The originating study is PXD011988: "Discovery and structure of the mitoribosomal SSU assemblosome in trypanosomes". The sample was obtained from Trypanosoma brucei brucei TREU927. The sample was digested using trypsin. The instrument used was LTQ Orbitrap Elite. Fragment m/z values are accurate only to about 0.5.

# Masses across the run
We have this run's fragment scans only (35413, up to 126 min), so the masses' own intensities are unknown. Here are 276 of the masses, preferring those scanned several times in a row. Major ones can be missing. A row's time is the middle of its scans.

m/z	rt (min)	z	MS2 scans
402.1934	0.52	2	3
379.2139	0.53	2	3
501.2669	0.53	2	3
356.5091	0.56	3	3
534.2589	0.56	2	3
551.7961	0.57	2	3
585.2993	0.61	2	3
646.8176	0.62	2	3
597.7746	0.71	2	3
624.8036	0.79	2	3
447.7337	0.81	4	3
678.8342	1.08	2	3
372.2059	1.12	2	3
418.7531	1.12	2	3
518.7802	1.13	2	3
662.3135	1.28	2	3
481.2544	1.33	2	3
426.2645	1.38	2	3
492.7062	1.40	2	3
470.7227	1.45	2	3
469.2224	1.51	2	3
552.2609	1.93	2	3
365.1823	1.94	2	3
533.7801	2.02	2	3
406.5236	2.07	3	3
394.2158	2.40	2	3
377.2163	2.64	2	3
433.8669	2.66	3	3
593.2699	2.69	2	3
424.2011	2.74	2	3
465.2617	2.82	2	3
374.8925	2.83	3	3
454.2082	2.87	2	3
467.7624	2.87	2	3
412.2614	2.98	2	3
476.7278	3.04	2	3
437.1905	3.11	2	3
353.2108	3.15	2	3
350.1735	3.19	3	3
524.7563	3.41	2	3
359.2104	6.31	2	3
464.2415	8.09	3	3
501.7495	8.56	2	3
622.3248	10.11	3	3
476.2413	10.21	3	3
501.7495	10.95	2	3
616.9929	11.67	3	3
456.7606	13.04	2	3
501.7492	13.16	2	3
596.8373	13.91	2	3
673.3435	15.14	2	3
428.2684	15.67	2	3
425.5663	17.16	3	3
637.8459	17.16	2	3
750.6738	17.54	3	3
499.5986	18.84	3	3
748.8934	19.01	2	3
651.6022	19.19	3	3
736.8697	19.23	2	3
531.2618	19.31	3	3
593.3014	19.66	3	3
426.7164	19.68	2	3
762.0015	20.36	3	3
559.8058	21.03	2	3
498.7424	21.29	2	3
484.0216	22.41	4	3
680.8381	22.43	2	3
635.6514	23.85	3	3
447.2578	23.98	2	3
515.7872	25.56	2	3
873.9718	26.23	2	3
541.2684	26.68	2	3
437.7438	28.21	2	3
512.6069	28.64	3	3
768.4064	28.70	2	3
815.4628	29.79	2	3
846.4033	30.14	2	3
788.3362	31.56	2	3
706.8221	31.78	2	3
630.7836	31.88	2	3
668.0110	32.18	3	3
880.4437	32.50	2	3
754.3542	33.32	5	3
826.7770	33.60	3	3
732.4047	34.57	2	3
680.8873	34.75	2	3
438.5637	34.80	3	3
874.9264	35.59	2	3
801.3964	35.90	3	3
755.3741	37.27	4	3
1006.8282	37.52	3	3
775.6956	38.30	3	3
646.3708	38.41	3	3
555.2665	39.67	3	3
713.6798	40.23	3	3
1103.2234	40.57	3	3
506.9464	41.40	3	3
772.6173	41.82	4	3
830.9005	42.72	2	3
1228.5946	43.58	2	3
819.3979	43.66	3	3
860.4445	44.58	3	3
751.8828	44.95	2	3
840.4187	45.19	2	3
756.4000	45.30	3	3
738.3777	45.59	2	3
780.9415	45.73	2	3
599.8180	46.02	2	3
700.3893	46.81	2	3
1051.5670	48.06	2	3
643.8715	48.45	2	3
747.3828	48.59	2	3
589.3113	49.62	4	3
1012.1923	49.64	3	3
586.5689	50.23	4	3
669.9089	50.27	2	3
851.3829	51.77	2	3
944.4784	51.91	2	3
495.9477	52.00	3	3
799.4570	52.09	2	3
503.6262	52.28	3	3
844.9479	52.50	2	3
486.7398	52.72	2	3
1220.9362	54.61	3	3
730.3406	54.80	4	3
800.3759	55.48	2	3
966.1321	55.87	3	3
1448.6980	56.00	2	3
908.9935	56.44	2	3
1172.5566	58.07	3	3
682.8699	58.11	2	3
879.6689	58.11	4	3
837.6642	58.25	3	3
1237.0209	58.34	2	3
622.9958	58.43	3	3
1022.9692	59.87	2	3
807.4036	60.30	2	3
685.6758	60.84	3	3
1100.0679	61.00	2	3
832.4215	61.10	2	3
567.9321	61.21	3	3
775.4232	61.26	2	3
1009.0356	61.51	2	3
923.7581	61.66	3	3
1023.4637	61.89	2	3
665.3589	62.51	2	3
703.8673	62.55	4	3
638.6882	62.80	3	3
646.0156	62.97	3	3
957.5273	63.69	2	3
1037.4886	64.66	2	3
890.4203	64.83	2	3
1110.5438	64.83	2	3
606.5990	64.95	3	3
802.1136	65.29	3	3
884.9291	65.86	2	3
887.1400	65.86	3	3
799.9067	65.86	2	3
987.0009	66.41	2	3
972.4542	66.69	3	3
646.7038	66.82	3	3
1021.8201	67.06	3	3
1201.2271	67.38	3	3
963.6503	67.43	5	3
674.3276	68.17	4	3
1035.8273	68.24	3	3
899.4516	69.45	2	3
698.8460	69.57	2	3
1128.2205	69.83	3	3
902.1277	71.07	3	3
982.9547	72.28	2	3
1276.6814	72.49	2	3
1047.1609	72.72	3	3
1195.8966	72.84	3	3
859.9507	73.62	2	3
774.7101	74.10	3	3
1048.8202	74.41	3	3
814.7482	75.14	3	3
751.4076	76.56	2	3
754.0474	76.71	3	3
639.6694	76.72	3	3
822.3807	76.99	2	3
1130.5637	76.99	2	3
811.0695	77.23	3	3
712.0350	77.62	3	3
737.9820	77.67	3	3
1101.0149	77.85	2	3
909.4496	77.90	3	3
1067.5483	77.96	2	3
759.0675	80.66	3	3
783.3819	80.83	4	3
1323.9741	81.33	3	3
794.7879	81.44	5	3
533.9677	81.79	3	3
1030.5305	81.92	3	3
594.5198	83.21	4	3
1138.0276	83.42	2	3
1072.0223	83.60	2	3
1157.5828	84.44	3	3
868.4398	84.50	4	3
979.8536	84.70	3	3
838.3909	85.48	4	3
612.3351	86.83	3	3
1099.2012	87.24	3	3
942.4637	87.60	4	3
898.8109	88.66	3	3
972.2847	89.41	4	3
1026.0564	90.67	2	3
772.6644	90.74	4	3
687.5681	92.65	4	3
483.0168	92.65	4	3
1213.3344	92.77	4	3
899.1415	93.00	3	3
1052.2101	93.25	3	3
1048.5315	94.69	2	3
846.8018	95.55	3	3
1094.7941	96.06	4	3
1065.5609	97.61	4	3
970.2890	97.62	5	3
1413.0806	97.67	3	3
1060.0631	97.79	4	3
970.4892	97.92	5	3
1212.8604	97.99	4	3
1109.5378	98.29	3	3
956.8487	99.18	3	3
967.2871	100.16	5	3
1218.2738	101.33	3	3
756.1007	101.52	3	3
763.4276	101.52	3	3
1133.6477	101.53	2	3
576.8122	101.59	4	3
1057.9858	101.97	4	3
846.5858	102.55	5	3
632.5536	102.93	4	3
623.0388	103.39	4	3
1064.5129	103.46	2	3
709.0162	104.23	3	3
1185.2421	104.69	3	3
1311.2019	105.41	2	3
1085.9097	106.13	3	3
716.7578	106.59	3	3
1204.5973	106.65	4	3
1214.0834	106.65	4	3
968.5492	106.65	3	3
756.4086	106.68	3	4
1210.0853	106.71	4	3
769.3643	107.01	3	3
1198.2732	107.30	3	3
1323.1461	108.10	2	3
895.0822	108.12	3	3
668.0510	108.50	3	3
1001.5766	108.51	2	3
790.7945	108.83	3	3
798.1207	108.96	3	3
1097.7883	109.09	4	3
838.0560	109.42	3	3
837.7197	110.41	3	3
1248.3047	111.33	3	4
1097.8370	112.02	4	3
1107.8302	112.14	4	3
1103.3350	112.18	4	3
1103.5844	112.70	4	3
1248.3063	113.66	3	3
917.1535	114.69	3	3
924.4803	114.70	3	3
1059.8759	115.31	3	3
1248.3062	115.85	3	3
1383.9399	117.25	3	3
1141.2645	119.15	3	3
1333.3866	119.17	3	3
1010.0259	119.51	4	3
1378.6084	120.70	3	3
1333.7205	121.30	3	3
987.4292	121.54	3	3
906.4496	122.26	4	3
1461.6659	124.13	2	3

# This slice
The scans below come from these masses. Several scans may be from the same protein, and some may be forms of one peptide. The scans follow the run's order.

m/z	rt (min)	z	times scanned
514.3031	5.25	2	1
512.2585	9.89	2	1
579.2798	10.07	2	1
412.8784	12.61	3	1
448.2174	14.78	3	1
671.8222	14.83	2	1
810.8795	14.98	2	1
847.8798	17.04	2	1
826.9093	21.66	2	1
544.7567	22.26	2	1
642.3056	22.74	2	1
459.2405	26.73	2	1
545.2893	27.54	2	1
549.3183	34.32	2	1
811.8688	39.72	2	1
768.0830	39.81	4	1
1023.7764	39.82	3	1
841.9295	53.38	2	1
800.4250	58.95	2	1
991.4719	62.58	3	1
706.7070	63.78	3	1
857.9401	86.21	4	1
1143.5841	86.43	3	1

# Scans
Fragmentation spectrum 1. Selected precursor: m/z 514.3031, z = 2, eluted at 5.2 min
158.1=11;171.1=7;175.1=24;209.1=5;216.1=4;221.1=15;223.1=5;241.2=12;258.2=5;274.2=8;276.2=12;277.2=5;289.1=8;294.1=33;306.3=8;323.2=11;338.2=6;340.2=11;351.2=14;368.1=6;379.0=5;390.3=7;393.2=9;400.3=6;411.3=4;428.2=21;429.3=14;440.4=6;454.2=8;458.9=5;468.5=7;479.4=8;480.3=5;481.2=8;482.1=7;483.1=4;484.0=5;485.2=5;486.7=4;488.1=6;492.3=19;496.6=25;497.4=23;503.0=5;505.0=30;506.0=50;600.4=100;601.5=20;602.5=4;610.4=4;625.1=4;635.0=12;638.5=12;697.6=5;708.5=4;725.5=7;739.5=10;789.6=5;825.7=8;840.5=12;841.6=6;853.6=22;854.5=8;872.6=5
Assignment: GLTRPLSQR
Confidence: 0.98
Matched peaks: y5 600.4, p-H2O 2+ 505.0, y1 175.1, b8 853.6, b4 428.2, y5 13C 601.5, y7-NH3 840.5, b6 638.5, y1-NH3 158.1, y6-NH3 739.5, b8 13C 854.5, b2 171.1, b7 725.5, y3 390.3, y7-NH3 13C 841.6, a4 400.3, y4-H2O 485.2, b7-NH3 708.5, b4-NH3 411.3, a6 610.4

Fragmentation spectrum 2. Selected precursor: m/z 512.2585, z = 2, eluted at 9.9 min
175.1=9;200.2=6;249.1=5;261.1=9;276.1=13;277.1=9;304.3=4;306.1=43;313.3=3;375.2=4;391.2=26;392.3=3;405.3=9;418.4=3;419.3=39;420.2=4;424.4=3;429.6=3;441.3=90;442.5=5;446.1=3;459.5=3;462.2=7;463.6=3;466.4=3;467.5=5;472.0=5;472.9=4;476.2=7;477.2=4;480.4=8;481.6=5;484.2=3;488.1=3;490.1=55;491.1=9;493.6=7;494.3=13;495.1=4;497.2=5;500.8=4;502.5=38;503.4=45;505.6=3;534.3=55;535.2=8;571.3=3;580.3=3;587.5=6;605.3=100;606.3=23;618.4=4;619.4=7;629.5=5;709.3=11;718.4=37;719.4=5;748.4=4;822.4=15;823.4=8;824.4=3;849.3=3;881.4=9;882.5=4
Assignment: AAYIAEETR
Confidence: 0.99
Matched peaks: y5 605.3, y7 2+ 441.3, y4 534.3, p-H2O 2+ 503.4, b3 306.1, b4 419.3, y6 718.4, y5 13C 606.3, y2 276.1, y7 881.4, y1 175.1, y3 405.3, y4 13C 535.2, b6 619.4, y6 13C 719.4, b4 13C 420.2, y7 13C 882.5, b7 748.4, b8 849.3

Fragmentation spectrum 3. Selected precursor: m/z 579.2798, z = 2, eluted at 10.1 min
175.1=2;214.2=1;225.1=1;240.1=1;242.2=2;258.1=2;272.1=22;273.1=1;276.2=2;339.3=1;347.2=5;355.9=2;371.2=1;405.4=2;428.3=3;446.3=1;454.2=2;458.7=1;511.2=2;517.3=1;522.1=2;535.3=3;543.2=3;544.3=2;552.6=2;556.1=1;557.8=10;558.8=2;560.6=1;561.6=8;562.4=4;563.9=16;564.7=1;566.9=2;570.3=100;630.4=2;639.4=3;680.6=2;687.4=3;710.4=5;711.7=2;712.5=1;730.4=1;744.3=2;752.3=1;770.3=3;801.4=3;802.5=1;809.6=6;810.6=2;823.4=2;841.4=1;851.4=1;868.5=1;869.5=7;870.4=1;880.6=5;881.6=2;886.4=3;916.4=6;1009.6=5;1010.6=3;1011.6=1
Assignment: QLDGGGSDGVPR
Confidence: 0.99
Matched peaks: p-H2O 2+ 570.3, y2 272.1, b10-NH3 869.5, y10 916.4, b9-NH3 770.3, y4 428.3, b10 886.4, y5 543.2, y7 687.4, y9 801.4, b5-NH3 454.2, y8 744.3, y9 13C 802.5, b10-NH3 13C 870.4

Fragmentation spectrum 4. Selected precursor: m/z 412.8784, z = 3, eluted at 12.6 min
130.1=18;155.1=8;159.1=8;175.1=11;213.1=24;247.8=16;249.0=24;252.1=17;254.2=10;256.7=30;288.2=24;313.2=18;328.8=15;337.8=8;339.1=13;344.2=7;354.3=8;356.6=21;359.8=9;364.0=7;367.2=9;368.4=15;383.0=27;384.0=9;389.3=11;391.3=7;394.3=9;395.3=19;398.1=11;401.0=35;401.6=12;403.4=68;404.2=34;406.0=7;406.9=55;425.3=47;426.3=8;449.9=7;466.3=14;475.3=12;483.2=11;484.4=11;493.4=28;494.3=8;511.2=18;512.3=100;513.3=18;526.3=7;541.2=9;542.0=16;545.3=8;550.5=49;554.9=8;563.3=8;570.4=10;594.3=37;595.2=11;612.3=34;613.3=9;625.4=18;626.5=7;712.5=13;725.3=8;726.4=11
Assignment: HNSWSLSHLR
Confidence: 0.99
Matched peaks: y4 512.3, y9 2+ 550.5, y3 425.3, b5-H2O 594.3, b5 612.3, y4 2+ 256.7, y8 2+ 493.4, y2 288.2, y5 2+ 313.2, y5 625.4, y4 13C 513.3, b2 252.1, b8-H2O 2+ 466.3, y6 712.5, b3 339.1, b8 2+ 475.3, b5-H2O 13C 595.2, y1 175.1, b5 13C 613.3, b6 725.3, imm W 159.1, y3 13C 426.3, y7 2+ 449.9, y5 13C 626.5

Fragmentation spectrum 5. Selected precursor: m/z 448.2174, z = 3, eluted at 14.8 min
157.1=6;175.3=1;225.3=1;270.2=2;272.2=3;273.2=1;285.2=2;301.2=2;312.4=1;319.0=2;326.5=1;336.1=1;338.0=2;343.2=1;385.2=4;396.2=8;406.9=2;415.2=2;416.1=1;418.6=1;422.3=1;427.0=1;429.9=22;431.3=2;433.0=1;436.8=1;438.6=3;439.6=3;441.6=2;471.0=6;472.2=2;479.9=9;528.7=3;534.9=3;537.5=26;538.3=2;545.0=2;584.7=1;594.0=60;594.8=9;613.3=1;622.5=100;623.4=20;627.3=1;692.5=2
Assignment: VGIDEHGYEAPR
Confidence: 0.99
Matched peaks: y11 2+ 622.5, y10 2+ 594.0, y9 2+ 537.5, y8 2+ 479.9, b4 385.2, y2 272.2, y6 692.5

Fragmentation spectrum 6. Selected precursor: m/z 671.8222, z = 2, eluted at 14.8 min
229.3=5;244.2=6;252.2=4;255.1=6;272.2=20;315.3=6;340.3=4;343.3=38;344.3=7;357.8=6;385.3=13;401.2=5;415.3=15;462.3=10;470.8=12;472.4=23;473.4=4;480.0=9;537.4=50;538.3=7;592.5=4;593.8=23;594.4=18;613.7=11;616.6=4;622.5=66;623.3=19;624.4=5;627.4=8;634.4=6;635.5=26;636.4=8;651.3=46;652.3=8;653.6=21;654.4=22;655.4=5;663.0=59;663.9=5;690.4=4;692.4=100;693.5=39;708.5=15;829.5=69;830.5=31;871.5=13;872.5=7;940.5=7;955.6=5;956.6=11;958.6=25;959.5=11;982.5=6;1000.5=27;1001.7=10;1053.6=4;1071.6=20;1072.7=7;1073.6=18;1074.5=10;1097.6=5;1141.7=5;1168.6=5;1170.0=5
Same neutral mass as scan 5, in a different charge state and at about the same time. Shared peaks include that scan's b4, y2, y6, y8 2+, y9 2+, y10 2+ and y11 2+.
Assignment: VGIDEHGYEAPR
Confidence: 0.99
Matched peaks: y6 692.4, y7 829.5, y11 2+ 622.5, p-H2O 2+ 663.0, y9 2+ 537.4, b6 651.3, y6 13C 693.5, y3 343.3, y7 13C 830.5, b9 1000.5, y5 635.5, y8 958.6, y4 472.4, y10 2+ 593.8, y2 272.2, b10 1071.6, y9 1073.6, b7 708.5, y7 2+ 415.3, b8 871.5, b4 385.3, y8-H2O 2+ 470.8, y8 13C 959.5, b9 13C 1001.7, y9 13C 1074.5, y8 2+ 480.0, y5 13C 636.4, b6 13C 652.3, y8-H2O 940.5, b10 13C 1072.7, b8 13C 872.5, b9-H2O 982.5, b6-NH3 634.4, b10-H2O 1053.6, b3-H2O 252.2, y4 13C 473.4, b7-H2O 690.4

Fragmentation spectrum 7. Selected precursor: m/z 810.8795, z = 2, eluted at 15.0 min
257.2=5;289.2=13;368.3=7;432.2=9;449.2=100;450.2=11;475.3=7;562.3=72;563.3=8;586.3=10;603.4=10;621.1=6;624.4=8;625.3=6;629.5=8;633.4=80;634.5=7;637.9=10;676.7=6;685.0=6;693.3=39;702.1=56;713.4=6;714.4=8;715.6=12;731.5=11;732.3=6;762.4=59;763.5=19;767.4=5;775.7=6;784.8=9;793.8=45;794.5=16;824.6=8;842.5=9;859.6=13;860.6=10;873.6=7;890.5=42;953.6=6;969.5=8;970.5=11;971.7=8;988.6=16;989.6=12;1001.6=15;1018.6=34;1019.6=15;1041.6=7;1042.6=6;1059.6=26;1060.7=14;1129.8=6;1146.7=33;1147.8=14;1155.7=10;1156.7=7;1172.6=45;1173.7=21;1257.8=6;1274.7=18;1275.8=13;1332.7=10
Assignment: AFQQQQQEALC(cam)NR
Confidence: 0.99
Matched peaks: y3 449.2, y5 633.4, y4 562.3, y6 762.4, y11 2+ 702.1, b10 1172.6, y7 890.5, y8 1018.6, y9 1146.7, b9 1059.6, b10 13C 1173.7, y6 13C 763.5, y10 1274.7, b8 988.6, y8 13C 1019.6, y8-NH3 1001.6, y9 13C 1147.8, b9 13C 1060.7, b7 859.6, y10 13C 1275.8, y2 289.2, b8 13C 989.6, b6 731.5, b8-H2O 970.5, y3 13C 450.2, y10 2+ 637.9, b10-NH3 1155.7, b5 603.4, b11 1332.7, b5-NH3 586.3, b7-NH3 842.5, y3-NH3 432.2, b6-NH3 714.4, y4 13C 563.3, b9-H2O 1041.6, b4 475.3, b10-NH3 13C 1156.7, y7-NH3 873.6, y5 13C 634.5, y12 2+ 775.7, y10-NH3 1257.8, b6-H2O 713.4, b6 13C 732.3

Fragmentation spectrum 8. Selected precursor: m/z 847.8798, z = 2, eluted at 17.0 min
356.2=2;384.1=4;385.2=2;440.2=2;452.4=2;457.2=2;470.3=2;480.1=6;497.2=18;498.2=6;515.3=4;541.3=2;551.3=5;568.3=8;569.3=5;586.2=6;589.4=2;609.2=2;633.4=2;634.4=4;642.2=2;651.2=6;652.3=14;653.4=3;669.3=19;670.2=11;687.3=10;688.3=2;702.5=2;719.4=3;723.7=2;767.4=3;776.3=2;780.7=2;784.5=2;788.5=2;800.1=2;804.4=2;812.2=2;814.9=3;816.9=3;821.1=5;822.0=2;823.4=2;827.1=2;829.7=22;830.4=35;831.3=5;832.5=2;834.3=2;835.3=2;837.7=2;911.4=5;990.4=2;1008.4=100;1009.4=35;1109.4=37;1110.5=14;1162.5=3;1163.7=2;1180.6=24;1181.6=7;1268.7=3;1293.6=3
Assignment: ETGNLATPGSSAESMDK
Confidence: 0.99
Matched peaks: y10 1008.4, y11 1109.4, y10 13C 1009.4, y12 1180.6, b7-H2O 669.3, b5-H2O 497.2, y11 13C 1110.5, b7 687.3, b6-H2O 568.3, y12 13C 1181.6, y4 480.1, b6 586.2, b5 515.3, b4-H2O 384.1, y12-H2O 1162.5, y13 1293.6, b8 784.5, b9-H2O 823.4, y10-H2O 990.4, b7 13C 688.3, y12-H2O 13C 1163.7

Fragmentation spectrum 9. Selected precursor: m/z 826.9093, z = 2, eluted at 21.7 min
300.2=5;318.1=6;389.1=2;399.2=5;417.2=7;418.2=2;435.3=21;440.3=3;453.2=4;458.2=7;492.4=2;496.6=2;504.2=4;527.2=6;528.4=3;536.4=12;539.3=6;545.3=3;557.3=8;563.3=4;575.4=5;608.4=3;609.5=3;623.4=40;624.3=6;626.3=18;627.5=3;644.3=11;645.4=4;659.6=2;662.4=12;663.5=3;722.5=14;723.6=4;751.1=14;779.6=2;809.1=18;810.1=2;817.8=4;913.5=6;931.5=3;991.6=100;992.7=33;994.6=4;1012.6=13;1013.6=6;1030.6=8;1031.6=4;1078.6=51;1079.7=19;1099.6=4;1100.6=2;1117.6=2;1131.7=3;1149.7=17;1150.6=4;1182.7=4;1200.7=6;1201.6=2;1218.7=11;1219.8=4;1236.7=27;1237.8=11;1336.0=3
Assignment: STEVSASPATVSTPYR
Confidence: 0.99
Matched peaks: y9 991.6, y10 1078.6, y5 623.4, y9 13C 992.7, y12 1236.7, y3 435.3, y10 13C 1079.7, y11 1149.7, y6 722.5, b11-H2O 1012.6, b7 662.4, y4 536.4, y12 13C 1237.8, b7-H2O 644.3, b13 1218.7, b6-H2O 557.3, b11 1030.6, b4 417.2, b13-H2O 1200.7, b10-H2O 913.5, b3 318.1, y5 13C 624.3, b11-H2O 13C 1013.6, b3-H2O 300.2, b4-H2O 399.2, y11 13C 1150.6, b5 504.2, b11 13C 1031.6, b12-H2O 1099.6, y6 13C 723.6, b7 13C 663.5, y11-H2O 1131.7, b10 931.5, b12 1117.6, b13-H2O 13C 1201.6, b12-H2O 13C 1100.6

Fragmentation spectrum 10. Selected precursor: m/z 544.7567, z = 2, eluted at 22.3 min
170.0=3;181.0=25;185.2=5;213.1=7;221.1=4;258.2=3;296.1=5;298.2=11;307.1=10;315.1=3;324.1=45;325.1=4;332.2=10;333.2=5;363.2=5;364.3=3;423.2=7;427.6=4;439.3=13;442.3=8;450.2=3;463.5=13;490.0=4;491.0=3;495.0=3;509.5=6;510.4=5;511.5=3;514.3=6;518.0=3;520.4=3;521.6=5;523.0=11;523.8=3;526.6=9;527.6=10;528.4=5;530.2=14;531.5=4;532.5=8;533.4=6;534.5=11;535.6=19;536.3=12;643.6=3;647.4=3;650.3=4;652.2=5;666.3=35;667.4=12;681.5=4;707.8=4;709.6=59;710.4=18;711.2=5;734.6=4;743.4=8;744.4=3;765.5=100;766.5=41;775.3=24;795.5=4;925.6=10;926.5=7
Assignment: YC(cam)VNLYEK
Confidence: 0.98
Matched peaks: y6 765.5, b2 324.1, y6 13C 766.5, y5 666.3, y3 439.3, y7 2+ 463.5, y5 13C 667.4, y7 925.6, b3 423.2, y7 13C 926.5, a2 296.1, b5 650.3, b6-H2O 795.5, b4-NH3 520.4, y2-H2O 258.2

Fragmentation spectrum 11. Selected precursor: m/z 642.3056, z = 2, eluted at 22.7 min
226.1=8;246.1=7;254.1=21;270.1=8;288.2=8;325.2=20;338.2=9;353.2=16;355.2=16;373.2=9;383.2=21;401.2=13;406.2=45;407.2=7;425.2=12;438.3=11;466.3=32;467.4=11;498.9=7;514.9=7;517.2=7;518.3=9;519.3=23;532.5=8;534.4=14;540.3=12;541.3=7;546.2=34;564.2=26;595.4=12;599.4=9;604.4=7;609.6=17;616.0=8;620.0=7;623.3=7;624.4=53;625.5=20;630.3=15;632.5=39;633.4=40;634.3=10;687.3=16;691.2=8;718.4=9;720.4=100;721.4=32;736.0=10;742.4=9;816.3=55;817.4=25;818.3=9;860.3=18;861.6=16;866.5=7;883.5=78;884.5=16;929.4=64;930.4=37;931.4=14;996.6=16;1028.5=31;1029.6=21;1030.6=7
Assignment: ESALYSNIC(cam)AR
Confidence: 0.99
Matched peaks: y6 720.4, y7 883.5, y3 406.2, b5-H2O 546.2, y6 13C 721.4, b5 564.2, y4 519.3, b4-H2O 383.2, y7 13C 884.5, y8 996.6, y9 2+ 534.4, b4 401.2, a4 373.2, b3-H2O 270.1, b3 288.2, a6 623.3, y8 2+ 498.9, y7-NH3 866.5, y2 246.1, y3 13C 407.2

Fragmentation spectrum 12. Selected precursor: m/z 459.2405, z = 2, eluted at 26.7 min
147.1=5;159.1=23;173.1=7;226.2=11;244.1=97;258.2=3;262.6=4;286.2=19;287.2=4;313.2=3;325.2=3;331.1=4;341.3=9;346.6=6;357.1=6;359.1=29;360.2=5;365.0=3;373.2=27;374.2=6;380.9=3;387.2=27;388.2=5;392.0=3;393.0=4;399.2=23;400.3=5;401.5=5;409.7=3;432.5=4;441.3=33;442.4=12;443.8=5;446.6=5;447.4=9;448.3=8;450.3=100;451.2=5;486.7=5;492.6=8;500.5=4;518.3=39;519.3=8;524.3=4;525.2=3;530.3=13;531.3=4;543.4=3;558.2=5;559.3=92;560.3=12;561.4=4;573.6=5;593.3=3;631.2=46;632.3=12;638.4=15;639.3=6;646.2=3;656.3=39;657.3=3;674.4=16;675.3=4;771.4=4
Assignment: DGWTTIPK
Confidence: 0.90
Matched peaks: p-H2O 2+ 450.3, y2 244.1, y5 559.3, b6-H2O 656.3, b3 359.1, y6 2+ 373.2, imm W 159.1, b6 674.4, y5 13C 560.3, y2-H2O 226.2, b3-H2O 341.3, b2 173.1, y3 357.1, b3 13C 360.2, y1 147.1, b7 771.4, a3 331.1, b6 13C 675.3, b6-H2O 13C 657.3

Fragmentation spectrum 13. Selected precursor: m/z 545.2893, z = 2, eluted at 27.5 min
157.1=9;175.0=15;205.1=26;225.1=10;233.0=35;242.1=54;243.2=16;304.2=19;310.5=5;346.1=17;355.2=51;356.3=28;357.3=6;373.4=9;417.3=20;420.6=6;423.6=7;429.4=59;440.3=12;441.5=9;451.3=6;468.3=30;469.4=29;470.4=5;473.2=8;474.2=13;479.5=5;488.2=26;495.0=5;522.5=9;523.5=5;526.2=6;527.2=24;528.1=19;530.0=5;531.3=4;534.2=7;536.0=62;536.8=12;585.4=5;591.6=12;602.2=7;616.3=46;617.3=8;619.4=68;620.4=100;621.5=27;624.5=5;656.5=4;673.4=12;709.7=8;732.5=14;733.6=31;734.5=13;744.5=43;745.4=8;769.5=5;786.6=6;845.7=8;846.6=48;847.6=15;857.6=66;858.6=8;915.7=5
Assignment: TMLQQALER
Confidence: 0.99
Matched peaks: y7 857.6, p-H2O 2+ 536.0, y7 2+ 429.4, y5 616.3, y6 744.5, b2 233.0, y4 488.2, a2 205.1, y3 417.3, y2 304.2, b3 346.1, y1 175.0, b4 474.2, b6 673.4, y1-H2O 157.1, y6 13C 745.4, y7 13C 858.6, y5 13C 617.3, b5 602.2, b7 786.6, b5-NH3 585.4, y8 2+ 495.0, b7-NH3 769.5, b6-NH3 656.5

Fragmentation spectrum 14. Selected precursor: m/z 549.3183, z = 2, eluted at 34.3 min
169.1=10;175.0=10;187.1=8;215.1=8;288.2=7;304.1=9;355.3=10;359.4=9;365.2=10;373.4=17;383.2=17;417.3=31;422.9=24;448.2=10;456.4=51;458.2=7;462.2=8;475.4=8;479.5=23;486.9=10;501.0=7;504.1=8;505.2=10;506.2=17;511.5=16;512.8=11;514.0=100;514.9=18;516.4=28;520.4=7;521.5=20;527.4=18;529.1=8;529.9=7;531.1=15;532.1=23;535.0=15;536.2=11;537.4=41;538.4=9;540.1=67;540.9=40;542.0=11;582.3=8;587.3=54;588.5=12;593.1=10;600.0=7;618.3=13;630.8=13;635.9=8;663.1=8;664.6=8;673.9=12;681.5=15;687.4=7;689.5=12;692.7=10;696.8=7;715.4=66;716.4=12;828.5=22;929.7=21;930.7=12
Assignment: APTLQAVLER
Confidence: 0.99
Matched peaks: y9 2+ 514.0, p-H2O 2+ 540.1, y6 715.4, y5 587.3, y3 417.3, y4 516.4, y7 828.5, y8 929.7, b4 383.2, b5 511.5, b7 681.5, y5 13C 588.5, y8 13C 930.7, y6 13C 716.4, y1 175.0, b2 169.1, b4-H2O 365.2, a4 355.3, y2 304.1, b6 582.3, b7-NH3 664.6

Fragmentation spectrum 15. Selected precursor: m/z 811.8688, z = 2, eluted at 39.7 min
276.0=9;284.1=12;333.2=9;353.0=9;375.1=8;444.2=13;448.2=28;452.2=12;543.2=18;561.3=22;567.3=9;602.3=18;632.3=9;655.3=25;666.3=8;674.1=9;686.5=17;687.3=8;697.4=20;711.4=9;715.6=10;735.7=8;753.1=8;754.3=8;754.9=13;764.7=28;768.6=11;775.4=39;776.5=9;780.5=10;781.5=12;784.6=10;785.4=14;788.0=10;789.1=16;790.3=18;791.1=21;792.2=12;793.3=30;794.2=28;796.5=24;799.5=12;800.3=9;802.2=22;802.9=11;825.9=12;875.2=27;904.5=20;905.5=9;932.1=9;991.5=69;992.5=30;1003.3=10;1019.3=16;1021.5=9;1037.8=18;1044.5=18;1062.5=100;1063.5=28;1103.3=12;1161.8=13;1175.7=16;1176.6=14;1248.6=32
Assignment: DC(cam)VSVASEDVIDASR
Confidence: 0.99
Matched peaks: y10 1062.5, y9 991.5, y7 775.4, y12 1248.6, y9 13C 992.5, y4 448.2, y10 13C 1063.5, b5 or y5 561.3, y8 904.5, b5-H2O 543.2, b10-H2O or y10-H2O 1044.5, b4-H2O 444.2, p-H2O 2+ 802.9, b6 632.3, y7 13C 776.5, b2 276.0, y3 333.2, y8 13C 905.5, b3 375.1

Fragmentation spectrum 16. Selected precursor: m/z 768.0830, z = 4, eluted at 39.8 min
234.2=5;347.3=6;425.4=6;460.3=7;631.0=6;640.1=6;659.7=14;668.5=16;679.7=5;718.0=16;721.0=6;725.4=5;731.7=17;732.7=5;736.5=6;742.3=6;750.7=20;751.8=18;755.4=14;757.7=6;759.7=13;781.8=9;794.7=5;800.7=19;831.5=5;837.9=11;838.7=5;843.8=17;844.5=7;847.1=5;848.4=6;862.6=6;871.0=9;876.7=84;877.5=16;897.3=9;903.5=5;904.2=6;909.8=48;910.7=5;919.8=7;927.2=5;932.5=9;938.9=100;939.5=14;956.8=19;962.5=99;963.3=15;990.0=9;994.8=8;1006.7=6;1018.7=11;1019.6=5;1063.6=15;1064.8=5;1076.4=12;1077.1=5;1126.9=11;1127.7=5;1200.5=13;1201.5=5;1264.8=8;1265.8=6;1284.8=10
Assignment: NAASVVEFTDGGESDIETHGMSSSDFHSR
Confidence: 0.90
Matched peaks: y26 3+ 938.9, y27 3+ 962.5, y24 3+ 876.7, y25 3+ 909.8, y22 3+ 800.7, y20 3+ 718.0, y20 2+ 1076.4, y19 2+ 1018.7, y21 2+ 1126.9, y18 2+ 990.0, y16 2+ 897.3, y23 2+ 1264.8

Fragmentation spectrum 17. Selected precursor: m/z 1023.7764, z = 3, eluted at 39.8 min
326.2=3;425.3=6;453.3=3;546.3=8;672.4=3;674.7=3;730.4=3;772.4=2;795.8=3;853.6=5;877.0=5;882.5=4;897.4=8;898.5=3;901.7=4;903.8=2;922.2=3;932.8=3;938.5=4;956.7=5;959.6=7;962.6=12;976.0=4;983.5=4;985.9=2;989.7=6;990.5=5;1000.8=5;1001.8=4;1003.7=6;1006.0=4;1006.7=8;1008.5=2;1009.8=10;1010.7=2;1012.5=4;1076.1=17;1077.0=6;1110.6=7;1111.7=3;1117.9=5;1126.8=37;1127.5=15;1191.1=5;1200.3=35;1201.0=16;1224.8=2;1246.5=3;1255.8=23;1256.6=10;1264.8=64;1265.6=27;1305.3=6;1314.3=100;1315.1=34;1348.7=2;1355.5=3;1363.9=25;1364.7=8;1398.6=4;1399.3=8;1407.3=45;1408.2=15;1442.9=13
Same neutral mass as scan 16, in a different charge state and at about the same time. Recurring here: that scan's y20 2+, y21 2+, y23 2+ and y27 3+.
Assignment: NAASVVEFTDGGESDIETHGMSSSDFHSR
Confidence: 0.99
Matched peaks: y24 2+ 1314.3, y23 2+ 1264.8, y26 2+ 1407.3, y21 2+ 1126.8, y22 2+ 1200.3, y25 2+ 1363.9, y23-H2O 2+ 1255.8, y20 2+ 1076.1, y27 2+ 1442.9, y27 3+ 962.6, y10 1110.6, b5-H2O 425.3, y15 2+ 853.6, y10 13C 1111.7, y14 2+ 795.8, b4-H2O 326.2, y12 1348.7

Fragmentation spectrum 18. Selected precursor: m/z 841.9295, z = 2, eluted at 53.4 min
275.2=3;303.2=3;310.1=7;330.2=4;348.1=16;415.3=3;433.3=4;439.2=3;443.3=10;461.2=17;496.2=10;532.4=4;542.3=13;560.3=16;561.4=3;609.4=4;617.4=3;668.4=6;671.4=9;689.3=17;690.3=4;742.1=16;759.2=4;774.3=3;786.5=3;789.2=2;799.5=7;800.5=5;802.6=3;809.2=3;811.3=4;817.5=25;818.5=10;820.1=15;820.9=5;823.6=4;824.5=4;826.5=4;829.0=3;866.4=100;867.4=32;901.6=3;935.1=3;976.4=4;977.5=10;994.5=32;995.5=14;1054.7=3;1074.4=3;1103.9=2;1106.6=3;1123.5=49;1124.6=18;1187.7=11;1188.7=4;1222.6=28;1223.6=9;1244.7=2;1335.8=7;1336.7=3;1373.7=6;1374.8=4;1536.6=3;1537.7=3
Assignment: SLFIVEQPC(cam)LGEYK
Confidence: 0.99
Matched peaks: y7 866.4, y9 1123.5, y8 994.5, y7 13C 867.4, y10 1222.6, b7 817.5, y9 13C 1124.6, b4 461.2, b6 689.3, b3 348.1, y12 2+ 742.1, b5 560.3, y8 13C 995.5, b5-H2O 542.3, b10 1187.7, b7 13C 818.5, b4-H2O 443.3, y4 496.2, y8-NH3 977.5, b6-H2O 671.4, y10 13C 1223.6, b7-H2O 799.5, y11 1335.8, y2 310.1, y11 2+ 668.4, b12 1373.7, b12 13C 1374.8, y8-H2O 976.4, a5 532.4, y5 609.4, a4 433.3, b10 13C 1188.7, b3-H2O 330.2, b6 13C 690.3, y11 13C 1336.7, b5 13C 561.4, b13 1536.6, b9 1074.4, b13 13C 1537.7, y3 439.2, y9-NH3 1106.6, b11 1244.7

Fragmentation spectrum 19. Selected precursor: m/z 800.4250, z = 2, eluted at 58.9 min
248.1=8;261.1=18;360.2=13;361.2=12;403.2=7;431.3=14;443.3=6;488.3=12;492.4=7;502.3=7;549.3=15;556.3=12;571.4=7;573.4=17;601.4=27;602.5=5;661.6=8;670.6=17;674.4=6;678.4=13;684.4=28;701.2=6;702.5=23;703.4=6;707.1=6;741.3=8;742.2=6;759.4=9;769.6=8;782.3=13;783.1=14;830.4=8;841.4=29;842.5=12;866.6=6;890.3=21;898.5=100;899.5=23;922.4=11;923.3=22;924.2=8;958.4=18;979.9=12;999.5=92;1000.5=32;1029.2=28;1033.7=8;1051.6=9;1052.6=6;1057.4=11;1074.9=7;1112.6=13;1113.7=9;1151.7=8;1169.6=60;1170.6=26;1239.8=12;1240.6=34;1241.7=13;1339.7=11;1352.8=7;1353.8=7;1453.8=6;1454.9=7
Assignment: LFVAGLTGYEGMITK
Confidence: 0.99
Matched peaks: y8 898.5, y9 999.5, y11 1169.6, y12 1240.6, y9 13C 1000.5, y7 841.4, b7-H2O 684.4, b6 601.4, y11 13C 1170.6, b7 702.5, y8 13C 899.5, b2 261.1, y13 2+ 670.6, a6 573.4, y5 549.3, b4 431.3, y10 1112.6, b3 360.2, y6 678.4, y12 13C 1241.7, b5 488.3, y7 13C 842.5, y13 1339.7, b9 922.4, b8 759.4, b10 1051.6, y10 13C 1113.7, y2 248.1, y11-H2O 1151.7, a4 403.2, y4 492.4, b13 13C 1353.8, b13 1352.8, a7 674.4, b7 13C 703.4, b10 13C 1052.6, b14 1453.8, b6 13C 602.5

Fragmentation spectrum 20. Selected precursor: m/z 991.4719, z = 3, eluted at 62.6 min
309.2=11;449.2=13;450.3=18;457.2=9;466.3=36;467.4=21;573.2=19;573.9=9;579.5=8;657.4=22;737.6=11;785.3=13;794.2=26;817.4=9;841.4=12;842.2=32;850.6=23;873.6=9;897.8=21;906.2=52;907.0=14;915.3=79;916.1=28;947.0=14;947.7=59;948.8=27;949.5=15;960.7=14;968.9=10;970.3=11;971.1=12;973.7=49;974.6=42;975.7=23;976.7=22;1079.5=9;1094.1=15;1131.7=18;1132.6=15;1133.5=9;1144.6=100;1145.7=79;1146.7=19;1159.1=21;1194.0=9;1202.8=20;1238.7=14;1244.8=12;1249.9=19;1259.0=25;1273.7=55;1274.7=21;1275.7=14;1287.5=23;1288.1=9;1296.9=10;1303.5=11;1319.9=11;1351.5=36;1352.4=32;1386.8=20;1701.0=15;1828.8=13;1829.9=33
Assignment: HQDEGSYTNVLGGDLLEPNFESIGQPR
Confidence: 0.99
Matched peaks: y10 1144.6, y10 13C 1145.7, b17 2+ 915.3, y11 1273.7, b17-H2O 2+ 906.2, b25 2+ 1351.5, b15 2+ 794.2, b23 2+ 1259.0, b16 2+ 850.6, y6 657.4, y11 13C 1274.7, y12 1386.8, b23-H2O 2+ 1249.9, b10 1131.7, b20 2+ 1094.1, b10 13C 1132.6, b17 1828.8, b16-H2O 2+ 841.4, y18 2+ 971.1, b14 2+ 737.6, y24 2+ 1296.9, b7 817.4, y4 457.2

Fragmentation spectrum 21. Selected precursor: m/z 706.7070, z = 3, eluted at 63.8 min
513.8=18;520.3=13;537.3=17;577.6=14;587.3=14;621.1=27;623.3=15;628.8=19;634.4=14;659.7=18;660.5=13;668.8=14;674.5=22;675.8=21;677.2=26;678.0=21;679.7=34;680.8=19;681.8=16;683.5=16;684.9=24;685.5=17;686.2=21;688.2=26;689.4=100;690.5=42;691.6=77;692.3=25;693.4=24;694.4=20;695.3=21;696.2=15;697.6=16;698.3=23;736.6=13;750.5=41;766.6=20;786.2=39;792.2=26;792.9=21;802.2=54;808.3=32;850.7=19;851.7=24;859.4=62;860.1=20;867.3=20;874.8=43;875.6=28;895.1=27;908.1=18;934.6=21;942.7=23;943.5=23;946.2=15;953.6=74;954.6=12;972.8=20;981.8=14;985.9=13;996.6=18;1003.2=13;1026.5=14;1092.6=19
Assignment: DTLAFAMDRAPTLQAVLER
Confidence: 0.99
Matched peaks: y15 2+ 859.4, b15 2+ 802.2, y13 2+ or b7 750.5, y14 2+ 786.2, y16 2+ 895.1, y12 2+ 684.9, b16 2+ 851.7, b18 2+ 972.8, b14 2+ 766.6, b10 1092.6, b17 2+ 908.1, y9 2+ 513.8, y9 1026.5, y5 587.3

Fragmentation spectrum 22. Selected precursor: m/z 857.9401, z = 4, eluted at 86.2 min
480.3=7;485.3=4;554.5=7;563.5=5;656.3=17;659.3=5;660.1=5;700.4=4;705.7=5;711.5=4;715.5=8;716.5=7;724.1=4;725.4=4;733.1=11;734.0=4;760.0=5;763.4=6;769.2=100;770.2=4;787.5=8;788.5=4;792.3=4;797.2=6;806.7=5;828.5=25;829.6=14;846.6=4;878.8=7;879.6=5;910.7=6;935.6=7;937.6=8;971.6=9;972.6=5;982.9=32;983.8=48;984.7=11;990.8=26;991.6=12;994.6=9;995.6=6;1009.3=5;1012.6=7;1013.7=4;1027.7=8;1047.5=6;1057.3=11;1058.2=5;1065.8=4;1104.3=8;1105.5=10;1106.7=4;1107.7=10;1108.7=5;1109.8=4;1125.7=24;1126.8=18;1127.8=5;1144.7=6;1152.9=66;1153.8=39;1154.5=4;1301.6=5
Assignment: FFHLGIIPSLPNIC(cam)QVNEMIGNFSGYPVHK
Confidence: 0.90
Matched peaks: y20 3+ 769.2, y20 2+ 1152.9, y17 2+ 990.8, b7 828.5, b10 1125.7, b10 13C 1126.8, b7 13C 829.6, b10-H2O 1107.7, y10 1105.5, b9-H2O 994.6, b6 715.5, y7 787.5, b9 1012.6, y4 480.3, b9-H2O 13C 995.6, b10-H2O 13C 1108.7, y7 13C 788.5, b9 13C 1013.7, y15 2+ 846.6, y6 700.4

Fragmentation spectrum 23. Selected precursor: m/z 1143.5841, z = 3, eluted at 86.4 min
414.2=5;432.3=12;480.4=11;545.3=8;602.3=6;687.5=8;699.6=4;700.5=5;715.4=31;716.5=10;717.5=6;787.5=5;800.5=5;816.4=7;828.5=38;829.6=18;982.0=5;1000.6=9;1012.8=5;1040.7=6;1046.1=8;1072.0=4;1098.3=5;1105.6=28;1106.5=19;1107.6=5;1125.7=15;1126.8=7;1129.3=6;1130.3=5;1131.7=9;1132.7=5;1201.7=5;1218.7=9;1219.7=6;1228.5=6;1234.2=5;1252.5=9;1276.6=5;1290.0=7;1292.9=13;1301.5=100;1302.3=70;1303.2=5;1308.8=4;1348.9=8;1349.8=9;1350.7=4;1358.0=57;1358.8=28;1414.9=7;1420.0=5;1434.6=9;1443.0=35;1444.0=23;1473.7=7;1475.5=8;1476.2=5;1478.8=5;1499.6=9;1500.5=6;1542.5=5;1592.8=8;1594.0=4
Same neutral mass as scan 22, in a different charge state and at about the same time. The peaks in common include scan 22's b6, b7, b10, y4, y6, y7 and y10.
Assignment: FFHLGIIPSLPNIC(cam)QVNEMIGNFSGYPVHK
Confidence: 0.99
Matched peaks: y23 2+ 1301.5, y24 2+ 1358.0, b7 828.5, y26 2+ 1443.0, b6 715.4, y10 1105.6, y10 13C 1106.5, b7 13C 829.6, b10 1125.7, b3 432.3, y4 480.4, b6 13C 716.5, y12 1349.8, y22 2+ 1252.5, y11 1218.7, y27 2+ 1499.6, b26 2+ 1475.5, b4 545.3, a6 687.5, y14 1592.8, b10 13C 1126.8, y11 13C 1219.7, b5 602.3, b18 2+ 1040.7, y13 1478.8, y11-NH3 1201.7, b3-H2O 414.2, y7 787.5, y6 700.5, y12 13C 1350.7, y14 13C 1594.0, a12 1308.8

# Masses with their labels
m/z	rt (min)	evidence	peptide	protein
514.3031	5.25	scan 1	GLTRPLSQR	Uncharacterized protein (Q389J3)
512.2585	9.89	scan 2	AAYIAEETR	Uncharacterized protein (Q389J3)
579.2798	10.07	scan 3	QLDGGGSDGVPR	Uncharacterized protein (Q389J3)
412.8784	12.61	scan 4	HNSWSLSHLR	Uncharacterized protein (Q389J3)
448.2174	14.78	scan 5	VGIDEHGYEAPR	Uncharacterized protein (Q389J3)
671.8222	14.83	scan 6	VGIDEHGYEAPR	Uncharacterized protein (Q389J3)
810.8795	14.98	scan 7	AFQQQQQEALC(cam)NR	Uncharacterized protein (Q389J3)
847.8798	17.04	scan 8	ETGNLATPGSSAESMDK	Uncharacterized protein (Q389J3)
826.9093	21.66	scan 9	STEVSASPATVSTPYR	Uncharacterized protein (Q389J3)
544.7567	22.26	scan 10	YC(cam)VNLYEK	Uncharacterized protein (Q389J3)
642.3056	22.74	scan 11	ESALYSNIC(cam)AR	Uncharacterized protein (Q389J3)
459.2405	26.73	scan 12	DGWTTIPK	Uncharacterized protein (Q389J3)
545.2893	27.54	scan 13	TMLQQALER	Uncharacterized protein (Q389J3)
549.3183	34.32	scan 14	APTLQAVLER	Uncharacterized protein (Q389J3)
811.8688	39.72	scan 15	DC(cam)VSVASEDVIDASR	Uncharacterized protein (Q389J3)
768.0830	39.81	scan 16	NAASVVEFTDGGESDIETHGMSSSDFHSR	Uncharacterized protein (Q389J3)
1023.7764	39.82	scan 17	NAASVVEFTDGGESDIETHGMSSSDFHSR	Uncharacterized protein (Q389J3)
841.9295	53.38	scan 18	SLFIVEQPC(cam)LGEYK	Uncharacterized protein (Q389J3)
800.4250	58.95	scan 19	LFVAGLTGYEGMITK	Uncharacterized protein (Q389J3)
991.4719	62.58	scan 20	HQDEGSYTNVLGGDLLEPNFESIGQPR	Uncharacterized protein (Q389J3)
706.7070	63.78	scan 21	DTLAFAMDRAPTLQAVLER	Uncharacterized protein (Q389J3)
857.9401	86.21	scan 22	FFHLGIIPSLPNIC(cam)QVNEMIGNFSGYPVHK	Uncharacterized protein (Q389J3)
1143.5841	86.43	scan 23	FFHLGIIPSLPNIC(cam)QVNEMIGNFSGYPVHK	Uncharacterized protein (Q389J3)

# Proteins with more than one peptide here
- Scans 1, 2, 3, 4, 5, 6, 7, 8, 9, 10, 11, 12, 13, 14, 15, 16, 17, 18, 19, 20, 21, 22 and 23: 20 peptides of Uncharacterized protein (Tb10.26.0430, Q389J3). These scans cover residues 13-28, 32-40, 45-57, 71-82, 90-146, 155-164, 169-200, 204-230, 238-252, 271-287, 295-343, 382-395 and 449-460 of its 607 residues.